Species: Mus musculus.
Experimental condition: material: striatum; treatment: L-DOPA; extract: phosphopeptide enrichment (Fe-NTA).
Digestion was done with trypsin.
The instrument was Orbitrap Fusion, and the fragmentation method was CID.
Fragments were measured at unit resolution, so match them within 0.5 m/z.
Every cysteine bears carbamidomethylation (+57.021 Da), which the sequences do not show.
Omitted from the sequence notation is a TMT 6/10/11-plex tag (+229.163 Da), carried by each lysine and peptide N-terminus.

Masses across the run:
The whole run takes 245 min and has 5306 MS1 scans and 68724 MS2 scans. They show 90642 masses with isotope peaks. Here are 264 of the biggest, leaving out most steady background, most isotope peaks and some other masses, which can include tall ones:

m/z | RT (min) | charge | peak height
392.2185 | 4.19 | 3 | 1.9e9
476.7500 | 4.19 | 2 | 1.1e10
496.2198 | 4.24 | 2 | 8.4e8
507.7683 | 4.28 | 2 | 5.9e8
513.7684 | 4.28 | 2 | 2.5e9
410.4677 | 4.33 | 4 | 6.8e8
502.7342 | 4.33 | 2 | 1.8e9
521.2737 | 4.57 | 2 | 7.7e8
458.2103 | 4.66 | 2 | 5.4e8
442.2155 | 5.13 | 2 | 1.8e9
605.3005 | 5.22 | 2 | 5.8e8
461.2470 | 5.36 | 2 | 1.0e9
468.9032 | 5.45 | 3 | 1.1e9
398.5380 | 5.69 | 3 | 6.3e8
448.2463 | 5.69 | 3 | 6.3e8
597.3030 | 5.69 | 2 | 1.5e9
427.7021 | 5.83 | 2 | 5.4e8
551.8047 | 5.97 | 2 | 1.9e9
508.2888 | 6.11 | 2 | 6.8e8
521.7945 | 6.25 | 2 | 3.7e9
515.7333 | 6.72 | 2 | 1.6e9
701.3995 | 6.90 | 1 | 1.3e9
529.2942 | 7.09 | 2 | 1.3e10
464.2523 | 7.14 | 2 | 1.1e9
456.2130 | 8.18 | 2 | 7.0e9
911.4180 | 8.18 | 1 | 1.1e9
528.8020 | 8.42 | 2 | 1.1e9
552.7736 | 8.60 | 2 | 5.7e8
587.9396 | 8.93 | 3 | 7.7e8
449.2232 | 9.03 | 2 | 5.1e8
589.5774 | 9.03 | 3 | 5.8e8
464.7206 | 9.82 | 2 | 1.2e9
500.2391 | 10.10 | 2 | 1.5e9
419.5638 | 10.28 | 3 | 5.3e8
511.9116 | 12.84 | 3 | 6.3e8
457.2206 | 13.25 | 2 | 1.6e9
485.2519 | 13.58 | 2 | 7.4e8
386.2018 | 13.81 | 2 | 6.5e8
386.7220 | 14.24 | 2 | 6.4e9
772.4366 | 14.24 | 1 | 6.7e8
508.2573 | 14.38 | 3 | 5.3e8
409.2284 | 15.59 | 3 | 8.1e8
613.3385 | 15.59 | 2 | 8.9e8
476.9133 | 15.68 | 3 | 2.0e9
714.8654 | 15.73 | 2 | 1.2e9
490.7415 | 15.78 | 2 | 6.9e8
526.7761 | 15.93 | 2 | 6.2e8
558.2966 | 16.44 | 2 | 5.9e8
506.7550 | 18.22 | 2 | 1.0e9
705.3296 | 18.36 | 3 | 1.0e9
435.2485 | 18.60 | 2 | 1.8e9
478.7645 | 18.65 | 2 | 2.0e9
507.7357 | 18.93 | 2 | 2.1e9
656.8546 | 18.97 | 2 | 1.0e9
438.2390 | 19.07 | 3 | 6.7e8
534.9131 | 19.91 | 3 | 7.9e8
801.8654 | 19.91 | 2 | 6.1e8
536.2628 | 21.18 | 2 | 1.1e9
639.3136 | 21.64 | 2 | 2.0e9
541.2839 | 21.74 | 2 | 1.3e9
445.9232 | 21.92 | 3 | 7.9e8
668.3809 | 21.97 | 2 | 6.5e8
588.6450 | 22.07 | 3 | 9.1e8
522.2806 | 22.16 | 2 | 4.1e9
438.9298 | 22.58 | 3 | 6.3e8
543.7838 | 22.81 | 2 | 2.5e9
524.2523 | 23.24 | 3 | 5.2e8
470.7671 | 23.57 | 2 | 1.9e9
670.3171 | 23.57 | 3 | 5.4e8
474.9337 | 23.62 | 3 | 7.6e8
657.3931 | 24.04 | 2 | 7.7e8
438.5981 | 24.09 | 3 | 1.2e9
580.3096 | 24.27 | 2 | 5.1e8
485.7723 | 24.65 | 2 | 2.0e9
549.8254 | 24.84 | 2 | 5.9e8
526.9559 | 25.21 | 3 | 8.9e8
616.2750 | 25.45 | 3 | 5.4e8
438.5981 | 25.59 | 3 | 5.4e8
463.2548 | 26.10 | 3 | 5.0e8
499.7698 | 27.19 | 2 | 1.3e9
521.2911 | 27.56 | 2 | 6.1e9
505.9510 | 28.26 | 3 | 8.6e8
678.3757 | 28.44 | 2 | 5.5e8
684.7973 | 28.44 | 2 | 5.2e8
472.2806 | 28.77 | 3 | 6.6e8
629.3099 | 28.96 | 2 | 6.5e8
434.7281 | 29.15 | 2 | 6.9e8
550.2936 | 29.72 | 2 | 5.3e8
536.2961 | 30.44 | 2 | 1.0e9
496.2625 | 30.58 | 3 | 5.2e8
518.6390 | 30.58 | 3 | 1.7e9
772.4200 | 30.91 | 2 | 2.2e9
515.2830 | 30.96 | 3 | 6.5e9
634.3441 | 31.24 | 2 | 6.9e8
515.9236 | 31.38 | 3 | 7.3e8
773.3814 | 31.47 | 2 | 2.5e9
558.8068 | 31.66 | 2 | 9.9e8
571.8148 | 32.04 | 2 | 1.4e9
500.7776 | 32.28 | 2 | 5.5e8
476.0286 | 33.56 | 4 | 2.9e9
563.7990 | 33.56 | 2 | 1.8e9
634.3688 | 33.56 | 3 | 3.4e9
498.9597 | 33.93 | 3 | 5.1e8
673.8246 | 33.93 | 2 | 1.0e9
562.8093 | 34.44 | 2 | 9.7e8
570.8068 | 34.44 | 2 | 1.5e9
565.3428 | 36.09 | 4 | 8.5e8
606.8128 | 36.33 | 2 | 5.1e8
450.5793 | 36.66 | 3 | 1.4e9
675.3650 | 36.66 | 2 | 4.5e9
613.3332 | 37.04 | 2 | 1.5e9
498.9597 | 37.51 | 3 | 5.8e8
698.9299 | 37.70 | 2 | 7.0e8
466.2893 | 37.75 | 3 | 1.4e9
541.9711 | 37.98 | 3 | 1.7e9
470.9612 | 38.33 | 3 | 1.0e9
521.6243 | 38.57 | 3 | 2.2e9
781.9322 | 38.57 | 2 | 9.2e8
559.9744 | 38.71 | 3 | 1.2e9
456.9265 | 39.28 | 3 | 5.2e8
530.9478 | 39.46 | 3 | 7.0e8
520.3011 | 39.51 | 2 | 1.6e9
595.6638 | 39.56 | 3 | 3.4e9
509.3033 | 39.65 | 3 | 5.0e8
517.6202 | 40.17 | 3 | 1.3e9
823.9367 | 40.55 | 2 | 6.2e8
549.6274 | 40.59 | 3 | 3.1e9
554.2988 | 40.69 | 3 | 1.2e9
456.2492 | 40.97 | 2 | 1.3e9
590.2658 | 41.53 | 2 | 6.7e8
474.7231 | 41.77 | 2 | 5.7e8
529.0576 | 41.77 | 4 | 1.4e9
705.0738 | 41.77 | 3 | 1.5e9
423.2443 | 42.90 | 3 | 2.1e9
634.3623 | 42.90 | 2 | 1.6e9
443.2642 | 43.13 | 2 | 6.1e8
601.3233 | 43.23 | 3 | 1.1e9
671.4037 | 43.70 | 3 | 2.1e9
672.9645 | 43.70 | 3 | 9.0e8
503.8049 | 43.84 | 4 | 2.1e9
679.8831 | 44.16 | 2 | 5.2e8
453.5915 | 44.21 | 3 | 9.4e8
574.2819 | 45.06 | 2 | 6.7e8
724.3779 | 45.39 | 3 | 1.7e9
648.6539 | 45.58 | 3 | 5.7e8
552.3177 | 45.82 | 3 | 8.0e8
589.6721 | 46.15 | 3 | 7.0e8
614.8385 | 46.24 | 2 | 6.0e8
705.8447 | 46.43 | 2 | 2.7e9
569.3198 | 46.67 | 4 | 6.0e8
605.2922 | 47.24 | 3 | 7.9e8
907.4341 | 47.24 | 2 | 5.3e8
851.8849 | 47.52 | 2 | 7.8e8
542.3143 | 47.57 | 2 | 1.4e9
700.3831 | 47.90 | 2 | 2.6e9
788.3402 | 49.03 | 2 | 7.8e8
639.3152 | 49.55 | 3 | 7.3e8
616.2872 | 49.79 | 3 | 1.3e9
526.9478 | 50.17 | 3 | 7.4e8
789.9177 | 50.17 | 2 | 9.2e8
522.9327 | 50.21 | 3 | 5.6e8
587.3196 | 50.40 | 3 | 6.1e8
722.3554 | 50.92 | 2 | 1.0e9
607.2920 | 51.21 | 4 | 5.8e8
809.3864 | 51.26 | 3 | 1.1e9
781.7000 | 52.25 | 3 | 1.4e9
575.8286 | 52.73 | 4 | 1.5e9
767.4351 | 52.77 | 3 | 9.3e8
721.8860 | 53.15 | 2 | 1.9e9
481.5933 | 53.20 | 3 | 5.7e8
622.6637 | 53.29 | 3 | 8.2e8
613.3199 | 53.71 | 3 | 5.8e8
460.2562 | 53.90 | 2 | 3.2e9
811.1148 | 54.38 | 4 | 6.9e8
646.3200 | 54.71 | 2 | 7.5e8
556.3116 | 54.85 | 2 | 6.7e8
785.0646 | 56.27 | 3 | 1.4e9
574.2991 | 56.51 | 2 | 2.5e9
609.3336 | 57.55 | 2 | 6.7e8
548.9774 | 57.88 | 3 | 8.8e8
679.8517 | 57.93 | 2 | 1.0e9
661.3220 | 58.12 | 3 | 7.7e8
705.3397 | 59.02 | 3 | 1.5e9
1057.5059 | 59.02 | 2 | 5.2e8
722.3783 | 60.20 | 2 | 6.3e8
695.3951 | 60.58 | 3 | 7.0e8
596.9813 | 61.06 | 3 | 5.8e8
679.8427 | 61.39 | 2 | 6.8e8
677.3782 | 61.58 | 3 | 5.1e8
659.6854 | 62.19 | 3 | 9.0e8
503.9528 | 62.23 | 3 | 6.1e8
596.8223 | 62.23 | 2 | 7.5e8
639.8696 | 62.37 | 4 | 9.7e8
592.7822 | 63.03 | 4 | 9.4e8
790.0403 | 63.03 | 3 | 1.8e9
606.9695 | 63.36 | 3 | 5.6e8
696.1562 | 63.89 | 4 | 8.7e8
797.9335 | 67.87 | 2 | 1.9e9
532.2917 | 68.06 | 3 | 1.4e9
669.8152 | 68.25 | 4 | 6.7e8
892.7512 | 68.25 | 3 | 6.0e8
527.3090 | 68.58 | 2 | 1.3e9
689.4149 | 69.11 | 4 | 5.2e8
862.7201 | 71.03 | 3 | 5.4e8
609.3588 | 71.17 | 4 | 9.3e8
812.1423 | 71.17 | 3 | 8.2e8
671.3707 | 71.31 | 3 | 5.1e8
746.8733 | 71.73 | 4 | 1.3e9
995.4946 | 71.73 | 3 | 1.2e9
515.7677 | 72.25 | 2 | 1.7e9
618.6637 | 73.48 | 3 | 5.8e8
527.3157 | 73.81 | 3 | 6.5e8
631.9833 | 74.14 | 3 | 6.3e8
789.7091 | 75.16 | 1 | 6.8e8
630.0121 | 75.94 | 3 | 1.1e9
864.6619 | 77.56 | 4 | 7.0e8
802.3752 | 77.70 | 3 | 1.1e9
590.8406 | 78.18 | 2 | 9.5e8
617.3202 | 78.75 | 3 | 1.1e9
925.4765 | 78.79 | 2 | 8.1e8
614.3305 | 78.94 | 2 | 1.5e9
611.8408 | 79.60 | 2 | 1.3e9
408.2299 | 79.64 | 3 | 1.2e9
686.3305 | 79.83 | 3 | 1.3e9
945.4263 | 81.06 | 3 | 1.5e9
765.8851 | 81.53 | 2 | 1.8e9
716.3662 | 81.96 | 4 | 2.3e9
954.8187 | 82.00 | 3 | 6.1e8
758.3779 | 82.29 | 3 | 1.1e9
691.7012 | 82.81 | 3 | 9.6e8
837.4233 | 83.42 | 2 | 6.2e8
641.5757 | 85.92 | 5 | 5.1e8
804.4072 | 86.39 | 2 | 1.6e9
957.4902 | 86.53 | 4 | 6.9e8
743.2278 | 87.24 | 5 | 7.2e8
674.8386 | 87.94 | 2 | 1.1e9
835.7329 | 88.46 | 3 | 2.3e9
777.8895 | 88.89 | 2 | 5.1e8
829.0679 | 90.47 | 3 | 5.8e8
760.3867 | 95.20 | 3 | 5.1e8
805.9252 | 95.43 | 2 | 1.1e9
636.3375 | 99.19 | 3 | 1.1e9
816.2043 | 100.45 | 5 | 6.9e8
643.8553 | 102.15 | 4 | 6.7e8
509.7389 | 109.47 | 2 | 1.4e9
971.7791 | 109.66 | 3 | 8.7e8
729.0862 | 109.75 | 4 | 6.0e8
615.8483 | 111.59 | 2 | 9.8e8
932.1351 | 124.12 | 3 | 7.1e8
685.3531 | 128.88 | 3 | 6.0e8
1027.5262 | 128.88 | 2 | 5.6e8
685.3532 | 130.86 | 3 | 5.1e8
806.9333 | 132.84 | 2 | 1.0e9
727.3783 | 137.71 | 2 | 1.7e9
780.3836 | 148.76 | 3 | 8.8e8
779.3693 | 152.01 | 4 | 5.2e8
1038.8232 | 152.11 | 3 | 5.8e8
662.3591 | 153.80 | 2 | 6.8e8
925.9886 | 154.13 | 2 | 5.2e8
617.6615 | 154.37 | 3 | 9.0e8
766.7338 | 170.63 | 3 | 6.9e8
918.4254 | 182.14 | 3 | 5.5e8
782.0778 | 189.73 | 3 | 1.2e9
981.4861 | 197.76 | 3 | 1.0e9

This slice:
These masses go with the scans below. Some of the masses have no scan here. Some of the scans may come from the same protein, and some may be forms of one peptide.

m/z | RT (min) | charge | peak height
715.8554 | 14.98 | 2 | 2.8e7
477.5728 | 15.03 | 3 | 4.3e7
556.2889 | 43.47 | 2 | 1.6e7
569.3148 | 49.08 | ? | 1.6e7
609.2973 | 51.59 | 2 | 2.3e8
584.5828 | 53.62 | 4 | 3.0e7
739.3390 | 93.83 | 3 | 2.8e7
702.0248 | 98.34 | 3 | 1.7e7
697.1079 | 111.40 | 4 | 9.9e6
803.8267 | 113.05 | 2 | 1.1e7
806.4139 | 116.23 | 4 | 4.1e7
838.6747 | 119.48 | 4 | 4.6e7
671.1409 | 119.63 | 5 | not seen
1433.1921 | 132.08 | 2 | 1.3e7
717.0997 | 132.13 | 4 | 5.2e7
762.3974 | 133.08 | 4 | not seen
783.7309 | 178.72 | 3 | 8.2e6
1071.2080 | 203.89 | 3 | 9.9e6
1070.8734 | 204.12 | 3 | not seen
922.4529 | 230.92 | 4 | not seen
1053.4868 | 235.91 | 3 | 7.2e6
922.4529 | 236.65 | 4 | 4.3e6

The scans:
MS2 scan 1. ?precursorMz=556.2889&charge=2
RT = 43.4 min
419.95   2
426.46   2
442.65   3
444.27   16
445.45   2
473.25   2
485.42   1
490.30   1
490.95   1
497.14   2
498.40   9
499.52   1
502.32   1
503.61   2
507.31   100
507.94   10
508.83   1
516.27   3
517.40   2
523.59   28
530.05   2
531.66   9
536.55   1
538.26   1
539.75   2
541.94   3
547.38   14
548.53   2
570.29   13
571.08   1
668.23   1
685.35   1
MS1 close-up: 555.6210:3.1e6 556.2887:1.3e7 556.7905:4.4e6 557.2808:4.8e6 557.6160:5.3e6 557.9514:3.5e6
Peak assignments: nothing assigned
Top hit: no peptide assigned

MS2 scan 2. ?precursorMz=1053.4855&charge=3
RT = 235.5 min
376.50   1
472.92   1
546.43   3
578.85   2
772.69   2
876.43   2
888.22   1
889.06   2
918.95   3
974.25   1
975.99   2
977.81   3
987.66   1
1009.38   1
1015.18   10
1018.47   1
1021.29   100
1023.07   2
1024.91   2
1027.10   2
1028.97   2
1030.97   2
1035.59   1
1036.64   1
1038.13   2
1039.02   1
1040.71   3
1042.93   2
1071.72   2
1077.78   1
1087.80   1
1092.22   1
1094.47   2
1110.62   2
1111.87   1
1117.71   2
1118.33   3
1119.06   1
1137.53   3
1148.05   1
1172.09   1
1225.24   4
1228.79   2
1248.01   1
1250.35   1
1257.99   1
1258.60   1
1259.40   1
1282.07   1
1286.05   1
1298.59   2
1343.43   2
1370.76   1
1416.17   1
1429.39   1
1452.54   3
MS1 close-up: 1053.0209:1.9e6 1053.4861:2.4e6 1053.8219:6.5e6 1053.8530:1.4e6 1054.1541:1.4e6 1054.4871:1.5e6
Peak assignments: nothing assigned
Top hit: no reliable match

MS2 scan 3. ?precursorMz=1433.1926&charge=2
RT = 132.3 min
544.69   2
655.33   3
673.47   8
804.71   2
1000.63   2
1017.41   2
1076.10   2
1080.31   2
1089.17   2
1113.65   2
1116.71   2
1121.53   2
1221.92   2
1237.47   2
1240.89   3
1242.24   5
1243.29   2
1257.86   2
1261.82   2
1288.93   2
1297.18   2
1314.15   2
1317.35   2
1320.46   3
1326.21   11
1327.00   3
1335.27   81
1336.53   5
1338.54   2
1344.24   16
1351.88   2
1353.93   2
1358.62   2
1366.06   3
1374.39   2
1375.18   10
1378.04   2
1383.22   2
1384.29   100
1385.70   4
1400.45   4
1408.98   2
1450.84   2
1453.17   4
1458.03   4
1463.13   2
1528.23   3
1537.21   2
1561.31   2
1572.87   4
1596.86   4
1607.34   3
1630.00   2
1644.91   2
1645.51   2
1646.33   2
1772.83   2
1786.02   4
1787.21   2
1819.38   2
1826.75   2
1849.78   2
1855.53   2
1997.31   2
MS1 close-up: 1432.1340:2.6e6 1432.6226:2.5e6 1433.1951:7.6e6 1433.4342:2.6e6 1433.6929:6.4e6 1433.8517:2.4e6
Peak assignments: 673.47 [y(4)+] | 1000.63 [y(7)+] | 1113.65 [y(8)+] | 1528.23 [y(10)+] | 1786.02 [y(12)+] | 655.33 [y(4)-H2O+] | 1320.46 [b(10)-H2O+] | 1384.29 [precursor-H3PO4++] | 1787.21 [y(12)+ M+1]
Top hit: GS[+79.9663]AEGS[+79.9663]SDEEGKLVIDEPAK
Conf.: 35%
Competing matches: GS[+79.9663]AEGSS[+79.9663]DEEGKLVIDEPAK (30%); GSAEGS[+79.9663]S[+79.9663]DEEGKLVIDEPAK (25%)
These differ only in where the modification sits.
Protein: Hepatoma-derived growth factor (Hdgf, P51859)

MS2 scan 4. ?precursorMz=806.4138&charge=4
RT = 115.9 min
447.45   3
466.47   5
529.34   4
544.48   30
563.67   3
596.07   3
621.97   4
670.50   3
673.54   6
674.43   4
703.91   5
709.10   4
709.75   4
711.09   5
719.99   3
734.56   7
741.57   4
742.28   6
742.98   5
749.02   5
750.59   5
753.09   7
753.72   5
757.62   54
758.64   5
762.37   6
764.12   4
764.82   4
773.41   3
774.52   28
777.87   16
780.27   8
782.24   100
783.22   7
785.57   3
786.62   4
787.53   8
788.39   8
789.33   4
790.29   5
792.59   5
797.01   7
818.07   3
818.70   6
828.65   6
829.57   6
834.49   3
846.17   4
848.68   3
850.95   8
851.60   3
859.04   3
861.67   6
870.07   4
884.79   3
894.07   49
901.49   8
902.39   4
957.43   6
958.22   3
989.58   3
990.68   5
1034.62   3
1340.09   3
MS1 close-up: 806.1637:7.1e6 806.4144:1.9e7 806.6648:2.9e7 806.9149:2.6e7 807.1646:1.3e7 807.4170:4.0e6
Peak assignments: 447.45 [y(2)+] | 544.48 [y(3)+] | 673.54 [y(4)+] | 788.39 [y(5)+] | 901.49 [y(6)+] | 1034.62 [y(14)++] | 850.95 [b(17)+++] | 785.57 [b(4)-NH3+] | 529.34 [b(7)-H3PO4++] | 670.50 [b(9)-H3PO4++] | 774.52 [a(4)+] | 782.24 [precursor-H3PO4++++] | 789.33 [y(5)+ M+1] | 902.39 [y(6)+ M+1]
Top hit: KGSAEGS[+79.9663]S[+79.9663]DEEGKLVIDEPAK
Conf.: 75%
Competing matches: KGS[+79.9663]AEGSS[+79.9663]DEEGKLVIDEPAK (20%)
These differ only in where the modification sits.
Protein: Hepatoma-derived growth factor (Hdgf, P51859)

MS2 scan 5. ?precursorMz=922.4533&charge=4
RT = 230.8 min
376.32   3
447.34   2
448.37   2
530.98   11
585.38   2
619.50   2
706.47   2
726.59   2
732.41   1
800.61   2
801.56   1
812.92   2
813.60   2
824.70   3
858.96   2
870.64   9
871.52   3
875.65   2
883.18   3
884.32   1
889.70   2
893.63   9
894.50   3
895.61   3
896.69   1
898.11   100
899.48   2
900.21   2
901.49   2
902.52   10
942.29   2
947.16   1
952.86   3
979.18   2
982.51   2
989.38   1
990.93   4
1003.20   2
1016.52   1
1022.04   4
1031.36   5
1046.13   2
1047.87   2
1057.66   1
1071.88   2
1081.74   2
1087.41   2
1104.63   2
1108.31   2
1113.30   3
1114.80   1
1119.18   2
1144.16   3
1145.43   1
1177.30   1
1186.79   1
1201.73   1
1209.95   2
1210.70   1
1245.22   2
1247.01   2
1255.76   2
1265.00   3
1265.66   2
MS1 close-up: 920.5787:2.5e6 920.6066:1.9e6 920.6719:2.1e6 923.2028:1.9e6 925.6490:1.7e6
Peak assignments: 376.32 [y(1)+] | 990.93 [y(15)++] | 902.52 [b(15)++] | 893.63 [b(15)-H2O++] | 1265.66 [b(23)-H3PO4++] | 898.11 [precursor-H3PO4++++]
Top hit: MPSLPQDGVIQGSS[+79.9663]PVDLGTELPYQCTMK
Conf.: 30%
Competing matches: MPSLPQDGVIQGSSPVDLGTELPY[+79.9663]QCTMK (10%); MPSLPQDGVIQGS[+79.9663]SPVDLGTELPYQCTMK (10%); another sequence or form (50%)
These differ only in where the modification sits.
Protein: Tubulin polyglutamylase TTLL7 (Ttll7, A4Q9F0), if the peptide is right

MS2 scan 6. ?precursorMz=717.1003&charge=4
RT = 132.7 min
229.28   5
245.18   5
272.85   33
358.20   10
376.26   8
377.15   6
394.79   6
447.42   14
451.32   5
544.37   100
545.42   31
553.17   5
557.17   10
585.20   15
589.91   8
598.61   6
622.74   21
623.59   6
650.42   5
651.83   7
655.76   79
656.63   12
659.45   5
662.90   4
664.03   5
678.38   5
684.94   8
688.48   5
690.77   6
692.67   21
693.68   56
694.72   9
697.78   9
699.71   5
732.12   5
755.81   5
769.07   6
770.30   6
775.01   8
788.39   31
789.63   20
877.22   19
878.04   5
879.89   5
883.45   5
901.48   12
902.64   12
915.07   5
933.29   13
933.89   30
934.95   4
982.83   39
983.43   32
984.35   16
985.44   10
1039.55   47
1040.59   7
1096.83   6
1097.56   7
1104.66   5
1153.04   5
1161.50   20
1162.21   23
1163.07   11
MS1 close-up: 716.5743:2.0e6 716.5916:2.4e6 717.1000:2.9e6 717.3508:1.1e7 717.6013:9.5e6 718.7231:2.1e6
Peak assignments: 376.26 [y(1)+] | 447.42 [y(2)+] | 544.37 [y(3)+] | 272.85 [y(3)++] | 788.39 [y(5)+] | 394.79 [y(5)++] | 901.48 [y(6)+] | 451.32 [y(6)++] | 877.22 [b(12)++] | 933.29 [b(13)++] | 982.83 [b(14)++] | 1039.55 [b(15)++] | 358.20 [y(1)-H2O+] | 883.45 [y(6)-H2O+] | 1161.50 [b(17)++ or b(18)-H3PO4++] | 692.67 [precursor-H3PO4++++] | 545.42 [y(3)+ M+1]
Top hit: GSAEGS[+79.9663]S[+79.9663]DEEGKLVIDEPAK
Conf.: 60%
Competing matches: GS[+79.9663]AEGSS[+79.9663]DEEGKLVIDEPAK (20%); GS[+79.9663]AEGS[+79.9663]SDEEGKLVIDEPAK (15%)
These differ only in where the modification sits.
Protein: Hepatoma-derived growth factor (Hdgf, P51859)

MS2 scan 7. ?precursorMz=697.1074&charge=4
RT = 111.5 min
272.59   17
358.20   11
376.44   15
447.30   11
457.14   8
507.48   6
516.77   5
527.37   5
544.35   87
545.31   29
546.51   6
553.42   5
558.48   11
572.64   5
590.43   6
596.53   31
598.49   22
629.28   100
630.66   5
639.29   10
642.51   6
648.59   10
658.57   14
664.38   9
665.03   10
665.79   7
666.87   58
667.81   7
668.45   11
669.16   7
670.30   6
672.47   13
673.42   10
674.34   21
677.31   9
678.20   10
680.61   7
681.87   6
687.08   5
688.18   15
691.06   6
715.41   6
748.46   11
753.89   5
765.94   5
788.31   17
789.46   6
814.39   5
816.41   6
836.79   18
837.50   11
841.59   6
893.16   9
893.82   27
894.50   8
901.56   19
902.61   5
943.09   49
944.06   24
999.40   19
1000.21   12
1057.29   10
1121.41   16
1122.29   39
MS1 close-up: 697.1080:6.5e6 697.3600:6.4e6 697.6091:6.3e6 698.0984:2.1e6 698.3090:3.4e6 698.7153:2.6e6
Peak assignments: 376.44 [y(1)+] | 447.30 [y(2)+] | 544.35 [y(3)+] | 272.59 [y(3)++] | 788.31 [y(5)+] | 901.56 [y(6)+] | 658.57 [b(11)++] | 836.79 [b(12)++] | 943.09 [b(14)++] | 999.40 [b(15)++] | 1057.29 [b(16)++] | 358.20 [y(1)-H2O+] | 527.37 [y(3)-NH3+] | 1122.29 [y(17)-H3PO4++] | 1121.41 [b(17)++ or b(18)-H3PO4++] | 545.31 [y(3)+ M+1] | 789.46 [y(5)+ M+1] | 902.61 [y(6)+ M+1]
Top hit: GSAEGS[+79.9663]SDEEGKLVIDEPAK
Conf.: 45%
Competing matches: GSAEGSS[+79.9663]DEEGKLVIDEPAK (30%); GS[+79.9663]AEGSSDEEGKLVIDEPAK (25%)
These differ only in where the modification sits.
Protein: Hepatoma-derived growth factor (Hdgf, P51859)

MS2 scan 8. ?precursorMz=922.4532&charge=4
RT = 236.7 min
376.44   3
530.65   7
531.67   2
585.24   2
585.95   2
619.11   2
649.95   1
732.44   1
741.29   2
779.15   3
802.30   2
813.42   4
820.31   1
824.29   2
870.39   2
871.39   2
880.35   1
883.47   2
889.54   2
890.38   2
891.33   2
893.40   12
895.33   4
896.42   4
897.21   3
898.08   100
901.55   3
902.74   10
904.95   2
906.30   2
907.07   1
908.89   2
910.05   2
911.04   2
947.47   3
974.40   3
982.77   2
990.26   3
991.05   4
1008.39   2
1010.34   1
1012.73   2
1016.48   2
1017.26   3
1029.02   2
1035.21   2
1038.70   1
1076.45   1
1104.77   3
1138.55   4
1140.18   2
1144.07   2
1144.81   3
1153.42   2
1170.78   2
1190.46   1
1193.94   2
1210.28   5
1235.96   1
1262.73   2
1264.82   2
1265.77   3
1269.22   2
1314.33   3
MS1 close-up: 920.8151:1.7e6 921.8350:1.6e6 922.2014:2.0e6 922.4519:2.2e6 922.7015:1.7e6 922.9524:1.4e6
Peak assignments: 376.44 [y(1)+] | 991.05 [y(15)++] | 883.47 [b(6)+] | 902.74 [b(15)++] | 1138.55 [y(7)-H2O+] | 1017.26 [b(18)-H3PO4++] | 1265.77 [b(23)-H3PO4++] | 893.40 [b(15)-H2O++ or y(13)++] | 898.08 [precursor-H3PO4++++]
Top hit: MPSLPQDGVIQGSS[+79.9663]PVDLGTELPYQCTMK
Conf.: 65%
Competing matches: MPSLPQDGVIQGS[+79.9663]SPVDLGTELPYQCTMK (20%); another sequence or form (15%)
These differ only in where the modification sits.
Protein: Tubulin polyglutamylase TTLL7 (Ttll7, A4Q9F0)

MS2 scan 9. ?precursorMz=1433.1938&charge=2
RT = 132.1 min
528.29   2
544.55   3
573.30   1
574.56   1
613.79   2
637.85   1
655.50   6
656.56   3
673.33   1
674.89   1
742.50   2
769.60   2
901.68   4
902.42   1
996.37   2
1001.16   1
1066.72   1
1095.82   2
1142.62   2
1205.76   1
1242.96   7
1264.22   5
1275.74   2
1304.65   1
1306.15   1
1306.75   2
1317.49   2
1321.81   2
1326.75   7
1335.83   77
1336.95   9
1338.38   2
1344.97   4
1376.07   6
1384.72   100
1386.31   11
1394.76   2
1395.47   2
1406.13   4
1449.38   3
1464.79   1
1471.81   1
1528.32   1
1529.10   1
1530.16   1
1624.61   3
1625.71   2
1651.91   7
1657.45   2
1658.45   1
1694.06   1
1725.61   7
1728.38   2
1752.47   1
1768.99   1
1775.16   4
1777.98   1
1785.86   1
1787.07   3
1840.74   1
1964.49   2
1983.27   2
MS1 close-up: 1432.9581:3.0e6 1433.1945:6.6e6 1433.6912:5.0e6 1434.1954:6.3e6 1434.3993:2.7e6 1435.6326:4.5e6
Peak assignments: 544.55 [y(3)+] | 901.68 [y(6)+] | 655.50 [y(4)-H2O+] | 656.56 [y(4)-H2O+ M+1]
Top hit: GSAEGS[+79.9663]S[+79.9663]DEEGKLVIDEPAK
Conf.: 40%
Competing matches: GS[+79.9663]AEGSS[+79.9663]DEEGKLVIDEPAK (25%); GS[+79.9663]AEGS[+79.9663]SDEEGKLVIDEPAK (25%)
These differ only in where the modification sits.
Protein: Hepatoma-derived growth factor (Hdgf, P51859)

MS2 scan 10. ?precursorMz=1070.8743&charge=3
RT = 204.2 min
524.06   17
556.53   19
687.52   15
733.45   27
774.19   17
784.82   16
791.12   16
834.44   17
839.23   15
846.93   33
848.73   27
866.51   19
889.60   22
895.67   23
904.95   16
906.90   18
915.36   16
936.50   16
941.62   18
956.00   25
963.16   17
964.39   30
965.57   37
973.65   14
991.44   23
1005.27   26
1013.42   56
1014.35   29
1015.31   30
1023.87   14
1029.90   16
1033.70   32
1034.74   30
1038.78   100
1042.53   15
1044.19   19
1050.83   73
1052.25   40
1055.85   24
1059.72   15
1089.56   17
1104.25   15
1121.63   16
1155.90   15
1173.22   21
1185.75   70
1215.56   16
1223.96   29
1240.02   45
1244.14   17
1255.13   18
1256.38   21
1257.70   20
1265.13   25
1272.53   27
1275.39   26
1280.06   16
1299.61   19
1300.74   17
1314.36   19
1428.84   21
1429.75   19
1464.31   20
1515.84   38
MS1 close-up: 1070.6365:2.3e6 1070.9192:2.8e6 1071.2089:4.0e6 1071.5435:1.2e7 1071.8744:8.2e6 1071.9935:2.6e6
Peak assignments: 733.45 [y(7)+] | 1185.75 [y(11)+] | 1300.74 [y(12)+] | 1428.84 [y(13)+] | 1515.84 [y(14)+] | 1023.87 [y(20)++] | 1173.22 [y(23)++] | 866.51 [b(5)+] | 965.57 [b(6)+] | 848.73 [b(14)++] | 956.00 [b(16)++] | 1013.42 [b(17)++] | 1240.02 [b(21)++] | 1275.39 [b(22)++] | 1429.75 [y(13)+ M+1]
Top hit: TRS[+79.9663]PDVISSASTALSQDIPEIASEALSR
Conf.: 30%
Competing matches: TRSPDVISSAST[+79.9663]ALSQDIPEIASEALSR (15%); TRSPDVISSAS[+79.9663]TALSQDIPEIASEALSR (15%); TRSPDVISS[+79.9663]ASTALSQDIPEIASEALSR (10%); another sequence or form (30%)
These differ only in where the modification sits.
Protein: Enhancer of mRNA-decapping protein 4 (Edc4, Q3UJB9), if the peptide is right

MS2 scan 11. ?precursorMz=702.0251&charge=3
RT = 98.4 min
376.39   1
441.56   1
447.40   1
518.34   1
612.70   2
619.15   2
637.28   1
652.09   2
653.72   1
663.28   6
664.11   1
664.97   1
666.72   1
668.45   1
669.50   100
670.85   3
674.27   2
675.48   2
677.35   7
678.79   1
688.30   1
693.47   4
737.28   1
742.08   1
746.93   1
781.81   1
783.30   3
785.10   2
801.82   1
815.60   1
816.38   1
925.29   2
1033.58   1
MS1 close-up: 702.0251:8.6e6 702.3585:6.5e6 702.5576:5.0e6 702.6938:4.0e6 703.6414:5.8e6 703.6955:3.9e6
Peak assignments: 783.30 [y(10)++] | 677.35 [b(8)++] | 675.48 [a(3)+]
Top hit: M[+15.9949]YYRHIEDM[+15.9949]EVK
Conf.: 40%
Competing matches: another sequence or form (60%)
Protein: Protein PPP4R3C1 (Ppp4r3c1, Q3V0Y1), if the peptide is right

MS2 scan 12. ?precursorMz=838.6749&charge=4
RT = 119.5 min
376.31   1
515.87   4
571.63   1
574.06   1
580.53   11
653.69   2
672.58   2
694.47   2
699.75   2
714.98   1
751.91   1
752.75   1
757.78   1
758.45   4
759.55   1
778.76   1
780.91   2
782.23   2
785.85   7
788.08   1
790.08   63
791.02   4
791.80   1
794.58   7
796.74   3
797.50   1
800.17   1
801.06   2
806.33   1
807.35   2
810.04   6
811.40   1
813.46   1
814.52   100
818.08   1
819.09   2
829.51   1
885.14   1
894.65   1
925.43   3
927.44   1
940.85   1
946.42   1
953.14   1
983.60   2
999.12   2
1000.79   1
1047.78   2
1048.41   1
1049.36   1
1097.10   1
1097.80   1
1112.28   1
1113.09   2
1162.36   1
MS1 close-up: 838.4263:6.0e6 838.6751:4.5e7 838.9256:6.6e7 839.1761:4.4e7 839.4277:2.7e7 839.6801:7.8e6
Peak assignments: 515.87 [y(5)++] | 580.53 [y(6)++] | 694.47 [y(8)++] | 758.45 [y(14)+++] | 796.74 [y(15)+++] | 814.52 [precursor-H3PO4++++]
Top hit: GSAEGS[+79.9663]S[+79.9663]DEEGKLVIDEPAKEK
Conf.: 55%
Competing matches: GS[+79.9663]AEGSS[+79.9663]DEEGKLVIDEPAKEK (20%); GS[+79.9663]AEGS[+79.9663]SDEEGKLVIDEPAKEK (15%)
These differ only in where the modification sits.
Protein: Hepatoma-derived growth factor (Hdgf, P51859)

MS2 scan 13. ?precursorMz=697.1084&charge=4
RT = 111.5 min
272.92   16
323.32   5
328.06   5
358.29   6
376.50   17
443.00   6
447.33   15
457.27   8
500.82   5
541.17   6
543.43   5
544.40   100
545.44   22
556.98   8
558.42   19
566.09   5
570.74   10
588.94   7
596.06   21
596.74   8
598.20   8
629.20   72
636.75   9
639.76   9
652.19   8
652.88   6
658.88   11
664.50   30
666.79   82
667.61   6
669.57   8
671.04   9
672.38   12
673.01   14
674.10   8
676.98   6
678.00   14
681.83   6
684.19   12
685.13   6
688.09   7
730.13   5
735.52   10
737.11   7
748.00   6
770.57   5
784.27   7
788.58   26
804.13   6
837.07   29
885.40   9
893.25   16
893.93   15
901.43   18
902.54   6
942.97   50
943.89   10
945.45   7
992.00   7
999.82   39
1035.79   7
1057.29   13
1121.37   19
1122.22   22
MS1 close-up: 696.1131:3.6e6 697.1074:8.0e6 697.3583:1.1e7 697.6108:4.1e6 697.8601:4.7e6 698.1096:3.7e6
Peak assignments: 376.50 [y(1)+] | 447.33 [y(2)+] | 544.40 [y(3)+] | 272.92 [y(3)++] | 788.58 [y(5)+] | 901.43 [y(6)+] | 885.40 [b(7)+] | 837.07 [b(12)++] | 942.97 [b(14)++] | 999.82 [b(15)++] | 1057.29 [b(16)++] | 358.29 [y(1)-H2O+] | 1121.37 [b(18)-H3PO4++ or b(17)++] | 673.01 [precursor-H3PO4++++] | 545.44 [y(3)+ M+1]
Top hit: GSAEGS[+79.9663]SDEEGKLVIDEPAK
Conf.: 40%
Competing matches: GS[+79.9663]AEGSSDEEGKLVIDEPAK (35%); GSAEGSS[+79.9663]DEEGKLVIDEPAK (20%)
These differ only in where the modification sits.
Protein: Hepatoma-derived growth factor (Hdgf, P51859)

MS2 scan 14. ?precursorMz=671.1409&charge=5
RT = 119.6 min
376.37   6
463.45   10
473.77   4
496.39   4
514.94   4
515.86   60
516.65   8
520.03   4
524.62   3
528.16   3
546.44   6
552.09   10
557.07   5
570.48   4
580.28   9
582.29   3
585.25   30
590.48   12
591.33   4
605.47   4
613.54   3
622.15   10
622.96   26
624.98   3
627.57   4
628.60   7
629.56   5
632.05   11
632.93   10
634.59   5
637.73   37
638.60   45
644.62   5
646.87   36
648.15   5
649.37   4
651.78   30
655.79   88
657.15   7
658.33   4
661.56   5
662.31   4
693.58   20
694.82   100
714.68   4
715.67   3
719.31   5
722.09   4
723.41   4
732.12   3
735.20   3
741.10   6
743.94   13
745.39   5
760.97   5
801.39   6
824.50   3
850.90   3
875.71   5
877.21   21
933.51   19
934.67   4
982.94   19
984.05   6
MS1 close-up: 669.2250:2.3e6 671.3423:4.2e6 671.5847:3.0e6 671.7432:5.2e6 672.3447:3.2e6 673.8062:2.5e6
Peak assignments: 376.37 [y(1)+] | 515.86 [y(5)++] | 580.28 [y(6)++] | 637.73 [y(7)++] | 694.82 [y(8)++] | 743.94 [y(9)++] | 877.21 [b(12)++] | 982.94 [b(14)++] | 933.51 [y(4)+ or b(13)++] | 651.78 [precursor-H3PO4^5]
Top hit: GS[+79.9663]AEGSS[+79.9663]DEEGKLVIDEPAKEK
Conf.: 35%
Competing matches: GS[+79.9663]AEGS[+79.9663]SDEEGKLVIDEPAKEK (30%); GSAEGS[+79.9663]S[+79.9663]DEEGKLVIDEPAKEK (20%)
These differ only in where the modification sits.
Protein: Hepatoma-derived growth factor (Hdgf, P51859)

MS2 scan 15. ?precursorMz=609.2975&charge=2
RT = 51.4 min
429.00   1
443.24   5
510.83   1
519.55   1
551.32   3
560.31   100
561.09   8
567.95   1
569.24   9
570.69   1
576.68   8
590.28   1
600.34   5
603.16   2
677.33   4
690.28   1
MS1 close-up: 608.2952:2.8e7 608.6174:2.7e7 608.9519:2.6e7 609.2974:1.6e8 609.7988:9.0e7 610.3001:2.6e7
Peak assignments: 677.33 [y(6)+] | 443.24 [b(3)-H3PO4+] | 590.28 [b(4)-H3PO4+] | 560.31 [precursor-H3PO4++] | 600.34 [precursor-H2O++]
Top hit: SGS[+79.9663]FQGAVR
Conf.: 55%
Competing matches: S[+79.9663]GSFQGAVR (35%)
These differ only in where the modification sits.
Protein: Calcium-transporting ATPase (Atp2b3, A2ALL9)

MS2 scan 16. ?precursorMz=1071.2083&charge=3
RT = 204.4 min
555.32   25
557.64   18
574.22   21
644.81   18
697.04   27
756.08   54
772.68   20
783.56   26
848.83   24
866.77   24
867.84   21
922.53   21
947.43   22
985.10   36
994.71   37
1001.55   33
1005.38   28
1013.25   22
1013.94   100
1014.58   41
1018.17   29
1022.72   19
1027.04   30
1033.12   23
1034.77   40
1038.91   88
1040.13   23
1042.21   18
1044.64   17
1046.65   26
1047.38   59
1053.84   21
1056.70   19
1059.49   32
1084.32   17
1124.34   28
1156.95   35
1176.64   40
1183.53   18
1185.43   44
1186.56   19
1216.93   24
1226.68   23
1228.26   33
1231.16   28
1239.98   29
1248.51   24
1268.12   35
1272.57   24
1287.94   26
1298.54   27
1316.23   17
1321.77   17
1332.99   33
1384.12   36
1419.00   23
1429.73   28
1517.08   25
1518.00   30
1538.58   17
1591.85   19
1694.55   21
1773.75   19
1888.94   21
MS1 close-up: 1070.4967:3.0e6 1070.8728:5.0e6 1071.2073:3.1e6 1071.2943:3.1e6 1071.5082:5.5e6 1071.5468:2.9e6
Peak assignments: nothing assigned
Top hit: unknown

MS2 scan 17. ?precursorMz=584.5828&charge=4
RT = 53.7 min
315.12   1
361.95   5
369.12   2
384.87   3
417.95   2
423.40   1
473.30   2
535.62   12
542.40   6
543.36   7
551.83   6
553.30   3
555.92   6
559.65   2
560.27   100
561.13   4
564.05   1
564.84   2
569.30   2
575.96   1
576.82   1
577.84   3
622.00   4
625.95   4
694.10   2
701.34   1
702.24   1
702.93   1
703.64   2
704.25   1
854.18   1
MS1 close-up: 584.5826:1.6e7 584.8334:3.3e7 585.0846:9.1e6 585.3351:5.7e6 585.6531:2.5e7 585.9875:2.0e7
Peak assignments: 473.30 [y(2)+] | 542.40 [y(5)++] | 625.95 [y(6)++] | 543.36 [b(8)++] | 577.84 [b(9)-H3PO4++] | 560.27 [precursor-H3PO4++++]
Top hit: RAGDVLEDS[+79.9663]PKRPK
Conf.: 90%
Protein: Hepatoma-derived growth factor (Hdgf, P51859)

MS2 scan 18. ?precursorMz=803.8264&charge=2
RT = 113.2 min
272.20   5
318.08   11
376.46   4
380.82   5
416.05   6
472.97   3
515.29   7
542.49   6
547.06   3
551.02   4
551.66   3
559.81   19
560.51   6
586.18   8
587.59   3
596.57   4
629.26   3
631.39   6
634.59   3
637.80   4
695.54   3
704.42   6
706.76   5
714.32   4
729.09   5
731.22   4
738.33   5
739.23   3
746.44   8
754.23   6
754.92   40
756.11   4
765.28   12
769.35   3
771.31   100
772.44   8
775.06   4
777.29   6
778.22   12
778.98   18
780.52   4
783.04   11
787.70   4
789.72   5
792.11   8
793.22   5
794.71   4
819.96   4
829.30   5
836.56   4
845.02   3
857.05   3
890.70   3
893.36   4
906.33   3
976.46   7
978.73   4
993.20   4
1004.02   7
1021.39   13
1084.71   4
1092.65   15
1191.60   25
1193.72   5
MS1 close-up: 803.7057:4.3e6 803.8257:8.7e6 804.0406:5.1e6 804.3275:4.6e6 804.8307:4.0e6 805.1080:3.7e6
Peak assignments: 416.05 [y(3)+] | 515.29 [y(4)+] | 586.18 [y(5)+] | 714.32 [y(6)+] | 829.30 [y(7)+] | 976.46 [y(8)+] | 631.39 [b(4)+] | 778.22 [b(5)+] | 893.36 [b(6)+] | 1021.39 [b(7)+] | 1092.65 [b(8)+] | 1191.60 [b(9)+] | 318.08 [y(3)-H3PO4+] | 731.22 [y(7)-H3PO4+] | 754.92 [precursor-H3PO4++]
Top hit: SENAFDQAVDS[+79.9663]D
Conf.: 99%
Protein: Ectonucleoside triphosphate diphosphohydrolase 3 (Entpd3, Q8BFW6)

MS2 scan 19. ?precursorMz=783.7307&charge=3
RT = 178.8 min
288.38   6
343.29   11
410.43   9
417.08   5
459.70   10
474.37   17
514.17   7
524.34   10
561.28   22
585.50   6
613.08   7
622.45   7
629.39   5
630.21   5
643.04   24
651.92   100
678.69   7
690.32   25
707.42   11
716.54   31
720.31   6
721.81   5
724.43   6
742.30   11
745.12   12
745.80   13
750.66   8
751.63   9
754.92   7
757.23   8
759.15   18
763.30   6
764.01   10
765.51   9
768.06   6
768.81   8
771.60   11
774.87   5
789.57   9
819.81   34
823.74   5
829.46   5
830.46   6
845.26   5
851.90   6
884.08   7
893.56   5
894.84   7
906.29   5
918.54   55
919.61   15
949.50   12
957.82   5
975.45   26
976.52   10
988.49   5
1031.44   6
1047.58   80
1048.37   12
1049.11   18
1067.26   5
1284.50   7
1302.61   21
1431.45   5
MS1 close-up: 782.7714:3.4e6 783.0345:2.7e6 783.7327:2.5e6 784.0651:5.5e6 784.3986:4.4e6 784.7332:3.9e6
Peak assignments: 474.37 [y(4)+] | 561.28 [y(5)+] | 690.32 [y(6)+] | 789.57 [y(7)+] | 975.45 [y(9)+] | 1302.61 [y(12)+] | 651.92 [y(12)++] | 343.29 [b(1)+] | 720.31 [b(4)+] | 410.43 [b(5)++] | 1047.58 [b(7)+] | 830.46 [b(13)++] | 1031.44 [b(17)++] | 643.04 [y(12)-H2O++] | 622.45 [b(4)-H3PO4+] | 459.70 [y(8)++ or b(6)++] | 707.42 [b(11)-H2O++ or y(13)-H2O++] | 716.54 [y(13)++ or b(11)++] | 918.54 [b(6)+ or y(8)+] | 976.52 [y(9)+ M+1]
Top hit: LPS[+79.9663]IVVEPTEGEVESGELR
Conf.: 99%
Protein: Protein LBH (Lbh, Q9CX60)

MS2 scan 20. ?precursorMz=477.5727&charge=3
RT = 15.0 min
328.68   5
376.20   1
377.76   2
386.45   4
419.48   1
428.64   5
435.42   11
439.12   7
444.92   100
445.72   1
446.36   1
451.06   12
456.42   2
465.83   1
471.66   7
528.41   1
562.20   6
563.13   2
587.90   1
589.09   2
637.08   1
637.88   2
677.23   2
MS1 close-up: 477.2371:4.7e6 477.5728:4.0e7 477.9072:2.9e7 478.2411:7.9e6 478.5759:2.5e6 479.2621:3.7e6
Peak assignments: 562.20 [y(5)+] | 435.42 [b(3)++] | 328.68 [b(2)-H3PO4++] | 386.45 [b(3)-H3PO4++] | 444.92 [precursor-H3PO4+++] | 471.66 [precursor-H2O+++] | 563.13 [y(5)+ M+1]
Top hit: KS[+79.9663]DGENSR
Conf.: 98%
Protein: IQ motif and Sec7 domain 2 (Iqsec2, A0A9L6KDT1)

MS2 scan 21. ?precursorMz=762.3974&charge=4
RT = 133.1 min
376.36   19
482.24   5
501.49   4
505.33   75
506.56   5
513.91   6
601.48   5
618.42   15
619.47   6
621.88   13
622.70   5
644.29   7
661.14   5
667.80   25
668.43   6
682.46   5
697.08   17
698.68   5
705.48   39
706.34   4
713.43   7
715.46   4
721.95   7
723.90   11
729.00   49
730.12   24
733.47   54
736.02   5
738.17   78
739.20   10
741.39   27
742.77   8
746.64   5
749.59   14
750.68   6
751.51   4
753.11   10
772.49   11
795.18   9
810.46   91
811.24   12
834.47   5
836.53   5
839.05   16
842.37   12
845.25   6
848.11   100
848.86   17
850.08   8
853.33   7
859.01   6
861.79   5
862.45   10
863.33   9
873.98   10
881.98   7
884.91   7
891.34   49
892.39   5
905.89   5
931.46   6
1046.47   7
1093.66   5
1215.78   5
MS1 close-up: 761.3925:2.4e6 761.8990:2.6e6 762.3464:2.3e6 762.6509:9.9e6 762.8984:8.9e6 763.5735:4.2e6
Peak assignments: nothing assigned
Top hit: not identified

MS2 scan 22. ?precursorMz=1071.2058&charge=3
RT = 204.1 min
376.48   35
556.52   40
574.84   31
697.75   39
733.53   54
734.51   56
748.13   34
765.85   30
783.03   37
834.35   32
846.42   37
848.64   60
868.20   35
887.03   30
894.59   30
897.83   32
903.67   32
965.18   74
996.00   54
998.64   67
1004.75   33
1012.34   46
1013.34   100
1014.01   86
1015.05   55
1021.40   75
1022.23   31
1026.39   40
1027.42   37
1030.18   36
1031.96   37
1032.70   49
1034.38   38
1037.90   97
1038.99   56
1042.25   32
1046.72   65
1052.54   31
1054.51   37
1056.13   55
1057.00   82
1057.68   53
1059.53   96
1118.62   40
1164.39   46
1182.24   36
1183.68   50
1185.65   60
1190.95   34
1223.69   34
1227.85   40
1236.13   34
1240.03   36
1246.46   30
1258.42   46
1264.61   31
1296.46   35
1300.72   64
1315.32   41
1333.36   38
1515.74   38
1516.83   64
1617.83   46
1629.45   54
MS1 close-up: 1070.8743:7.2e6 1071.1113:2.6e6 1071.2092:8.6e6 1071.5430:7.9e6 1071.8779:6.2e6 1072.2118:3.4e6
Peak assignments: 733.53 [y(7)+] | 846.42 [y(8)+] | 1185.65 [y(11)+] | 1300.72 [y(12)+] | 1516.83 [y(14)+] | 1164.39 [y(22)++] | 998.64 [b(7)+] | 848.64 [b(14)++] | 1014.01 [b(17)++] | 1183.68 [b(20)++] | 1240.03 [b(21)++] | 965.18 [b(17)-H3PO4++]
Top hit: TRSPDVIS[+79.9663]SASTALSQ[+0.9840]DIPEIASEALSR
Conf.: 25%
Competing matches: TRSPDVISSAST[+79.9663]ALSQDIPEIASEALSR selected as M+1 (10%); TRSPDVISSAS[+79.9663]TALSQDIPEIASEALSR selected as M+1 (10%); TRSPDVISS[+79.9663]ASTALSQDIPEIASEALSR selected as M+1 (5%); another sequence or form (50%)
Protein: Enhancer of mRNA-decapping protein 4 (Edc4, Q3UJB9), if the peptide is right

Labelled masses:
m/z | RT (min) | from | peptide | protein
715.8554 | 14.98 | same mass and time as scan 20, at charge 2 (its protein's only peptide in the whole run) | KS[+79.9663]DGENSR | Iqsec2 (rests on one peptide)
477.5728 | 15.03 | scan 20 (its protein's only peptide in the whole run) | KS[+79.9663]DGENSR | Iqsec2 (rests on one peptide)
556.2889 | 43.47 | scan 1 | unknown | -
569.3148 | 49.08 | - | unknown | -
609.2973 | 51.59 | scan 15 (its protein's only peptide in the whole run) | SGS[+79.9663]FQGAVR (site uncertain) | Atp2b3 (rests on one peptide)
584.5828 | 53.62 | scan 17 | RAGDVLEDS[+79.9663]PKRPK | Hdgf
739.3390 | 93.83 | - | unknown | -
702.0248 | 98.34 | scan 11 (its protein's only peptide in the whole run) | M[+15.9949]YYRHIEDM[+15.9949]EVK (only a guess) | Ppp4r3c1, if the peptide is right (rests on one peptide)
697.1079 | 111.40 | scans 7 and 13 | GSAEGS[+79.9663]SDEEGKLVIDEPAK (site uncertain) | Hdgf
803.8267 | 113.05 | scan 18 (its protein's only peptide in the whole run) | SENAFDQAVDS[+79.9663]D | Entpd3 (rests on one peptide)
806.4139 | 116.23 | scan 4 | KGSAEGS[+79.9663]S[+79.9663]DEEGKLVIDEPAK (site uncertain) | Hdgf
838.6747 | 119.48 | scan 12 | GSAEGS[+79.9663]S[+79.9663]DEEGKLVIDEPAKEK (site uncertain) | Hdgf
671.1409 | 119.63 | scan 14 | GS[+79.9663]AEGSS[+79.9663]DEEGKLVIDEPAKEK (site uncertain) | Hdgf
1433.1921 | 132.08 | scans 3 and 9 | GSAEGS[+79.9663]S[+79.9663]DEEGKLVIDEPAK (site uncertain) | Hdgf
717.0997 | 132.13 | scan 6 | GSAEGS[+79.9663]S[+79.9663]DEEGKLVIDEPAK (site uncertain) | Hdgf
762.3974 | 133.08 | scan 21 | unknown | -
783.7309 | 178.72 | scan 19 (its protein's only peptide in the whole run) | LPS[+79.9663]IVVEPTEGEVESGELR | Lbh (rests on one peptide)
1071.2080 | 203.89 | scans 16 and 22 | TRSPDVIS[+79.9663]SASTALSQ[+0.9840]DIPEIASEALSR (only a guess) | Edc4, if the peptide is right
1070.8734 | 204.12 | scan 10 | TRS[+79.9663]PDVISSASTALSQDIPEIASEALSR (only a guess) | Edc4, if the peptide is right
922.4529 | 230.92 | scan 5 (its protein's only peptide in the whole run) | MPSLPQDGVIQGSS[+79.9663]PVDLGTELPYQCTMK (only a guess) | Ttll7, if the peptide is right (rests on one peptide)
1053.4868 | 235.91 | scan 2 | unknown | -
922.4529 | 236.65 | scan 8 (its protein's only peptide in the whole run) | MPSLPQDGVIQGSS[+79.9663]PVDLGTELPYQCTMK (site uncertain) | Ttll7 (rests on one peptide)

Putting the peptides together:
- Scans 3, 4, 6, 7, 9, 12, 13, 14 and 17: 4 peptides of Hepatoma-derived growth factor (Hdgf, P51859). These scans cover residues 126-148 and 157-170 of its 237 residues.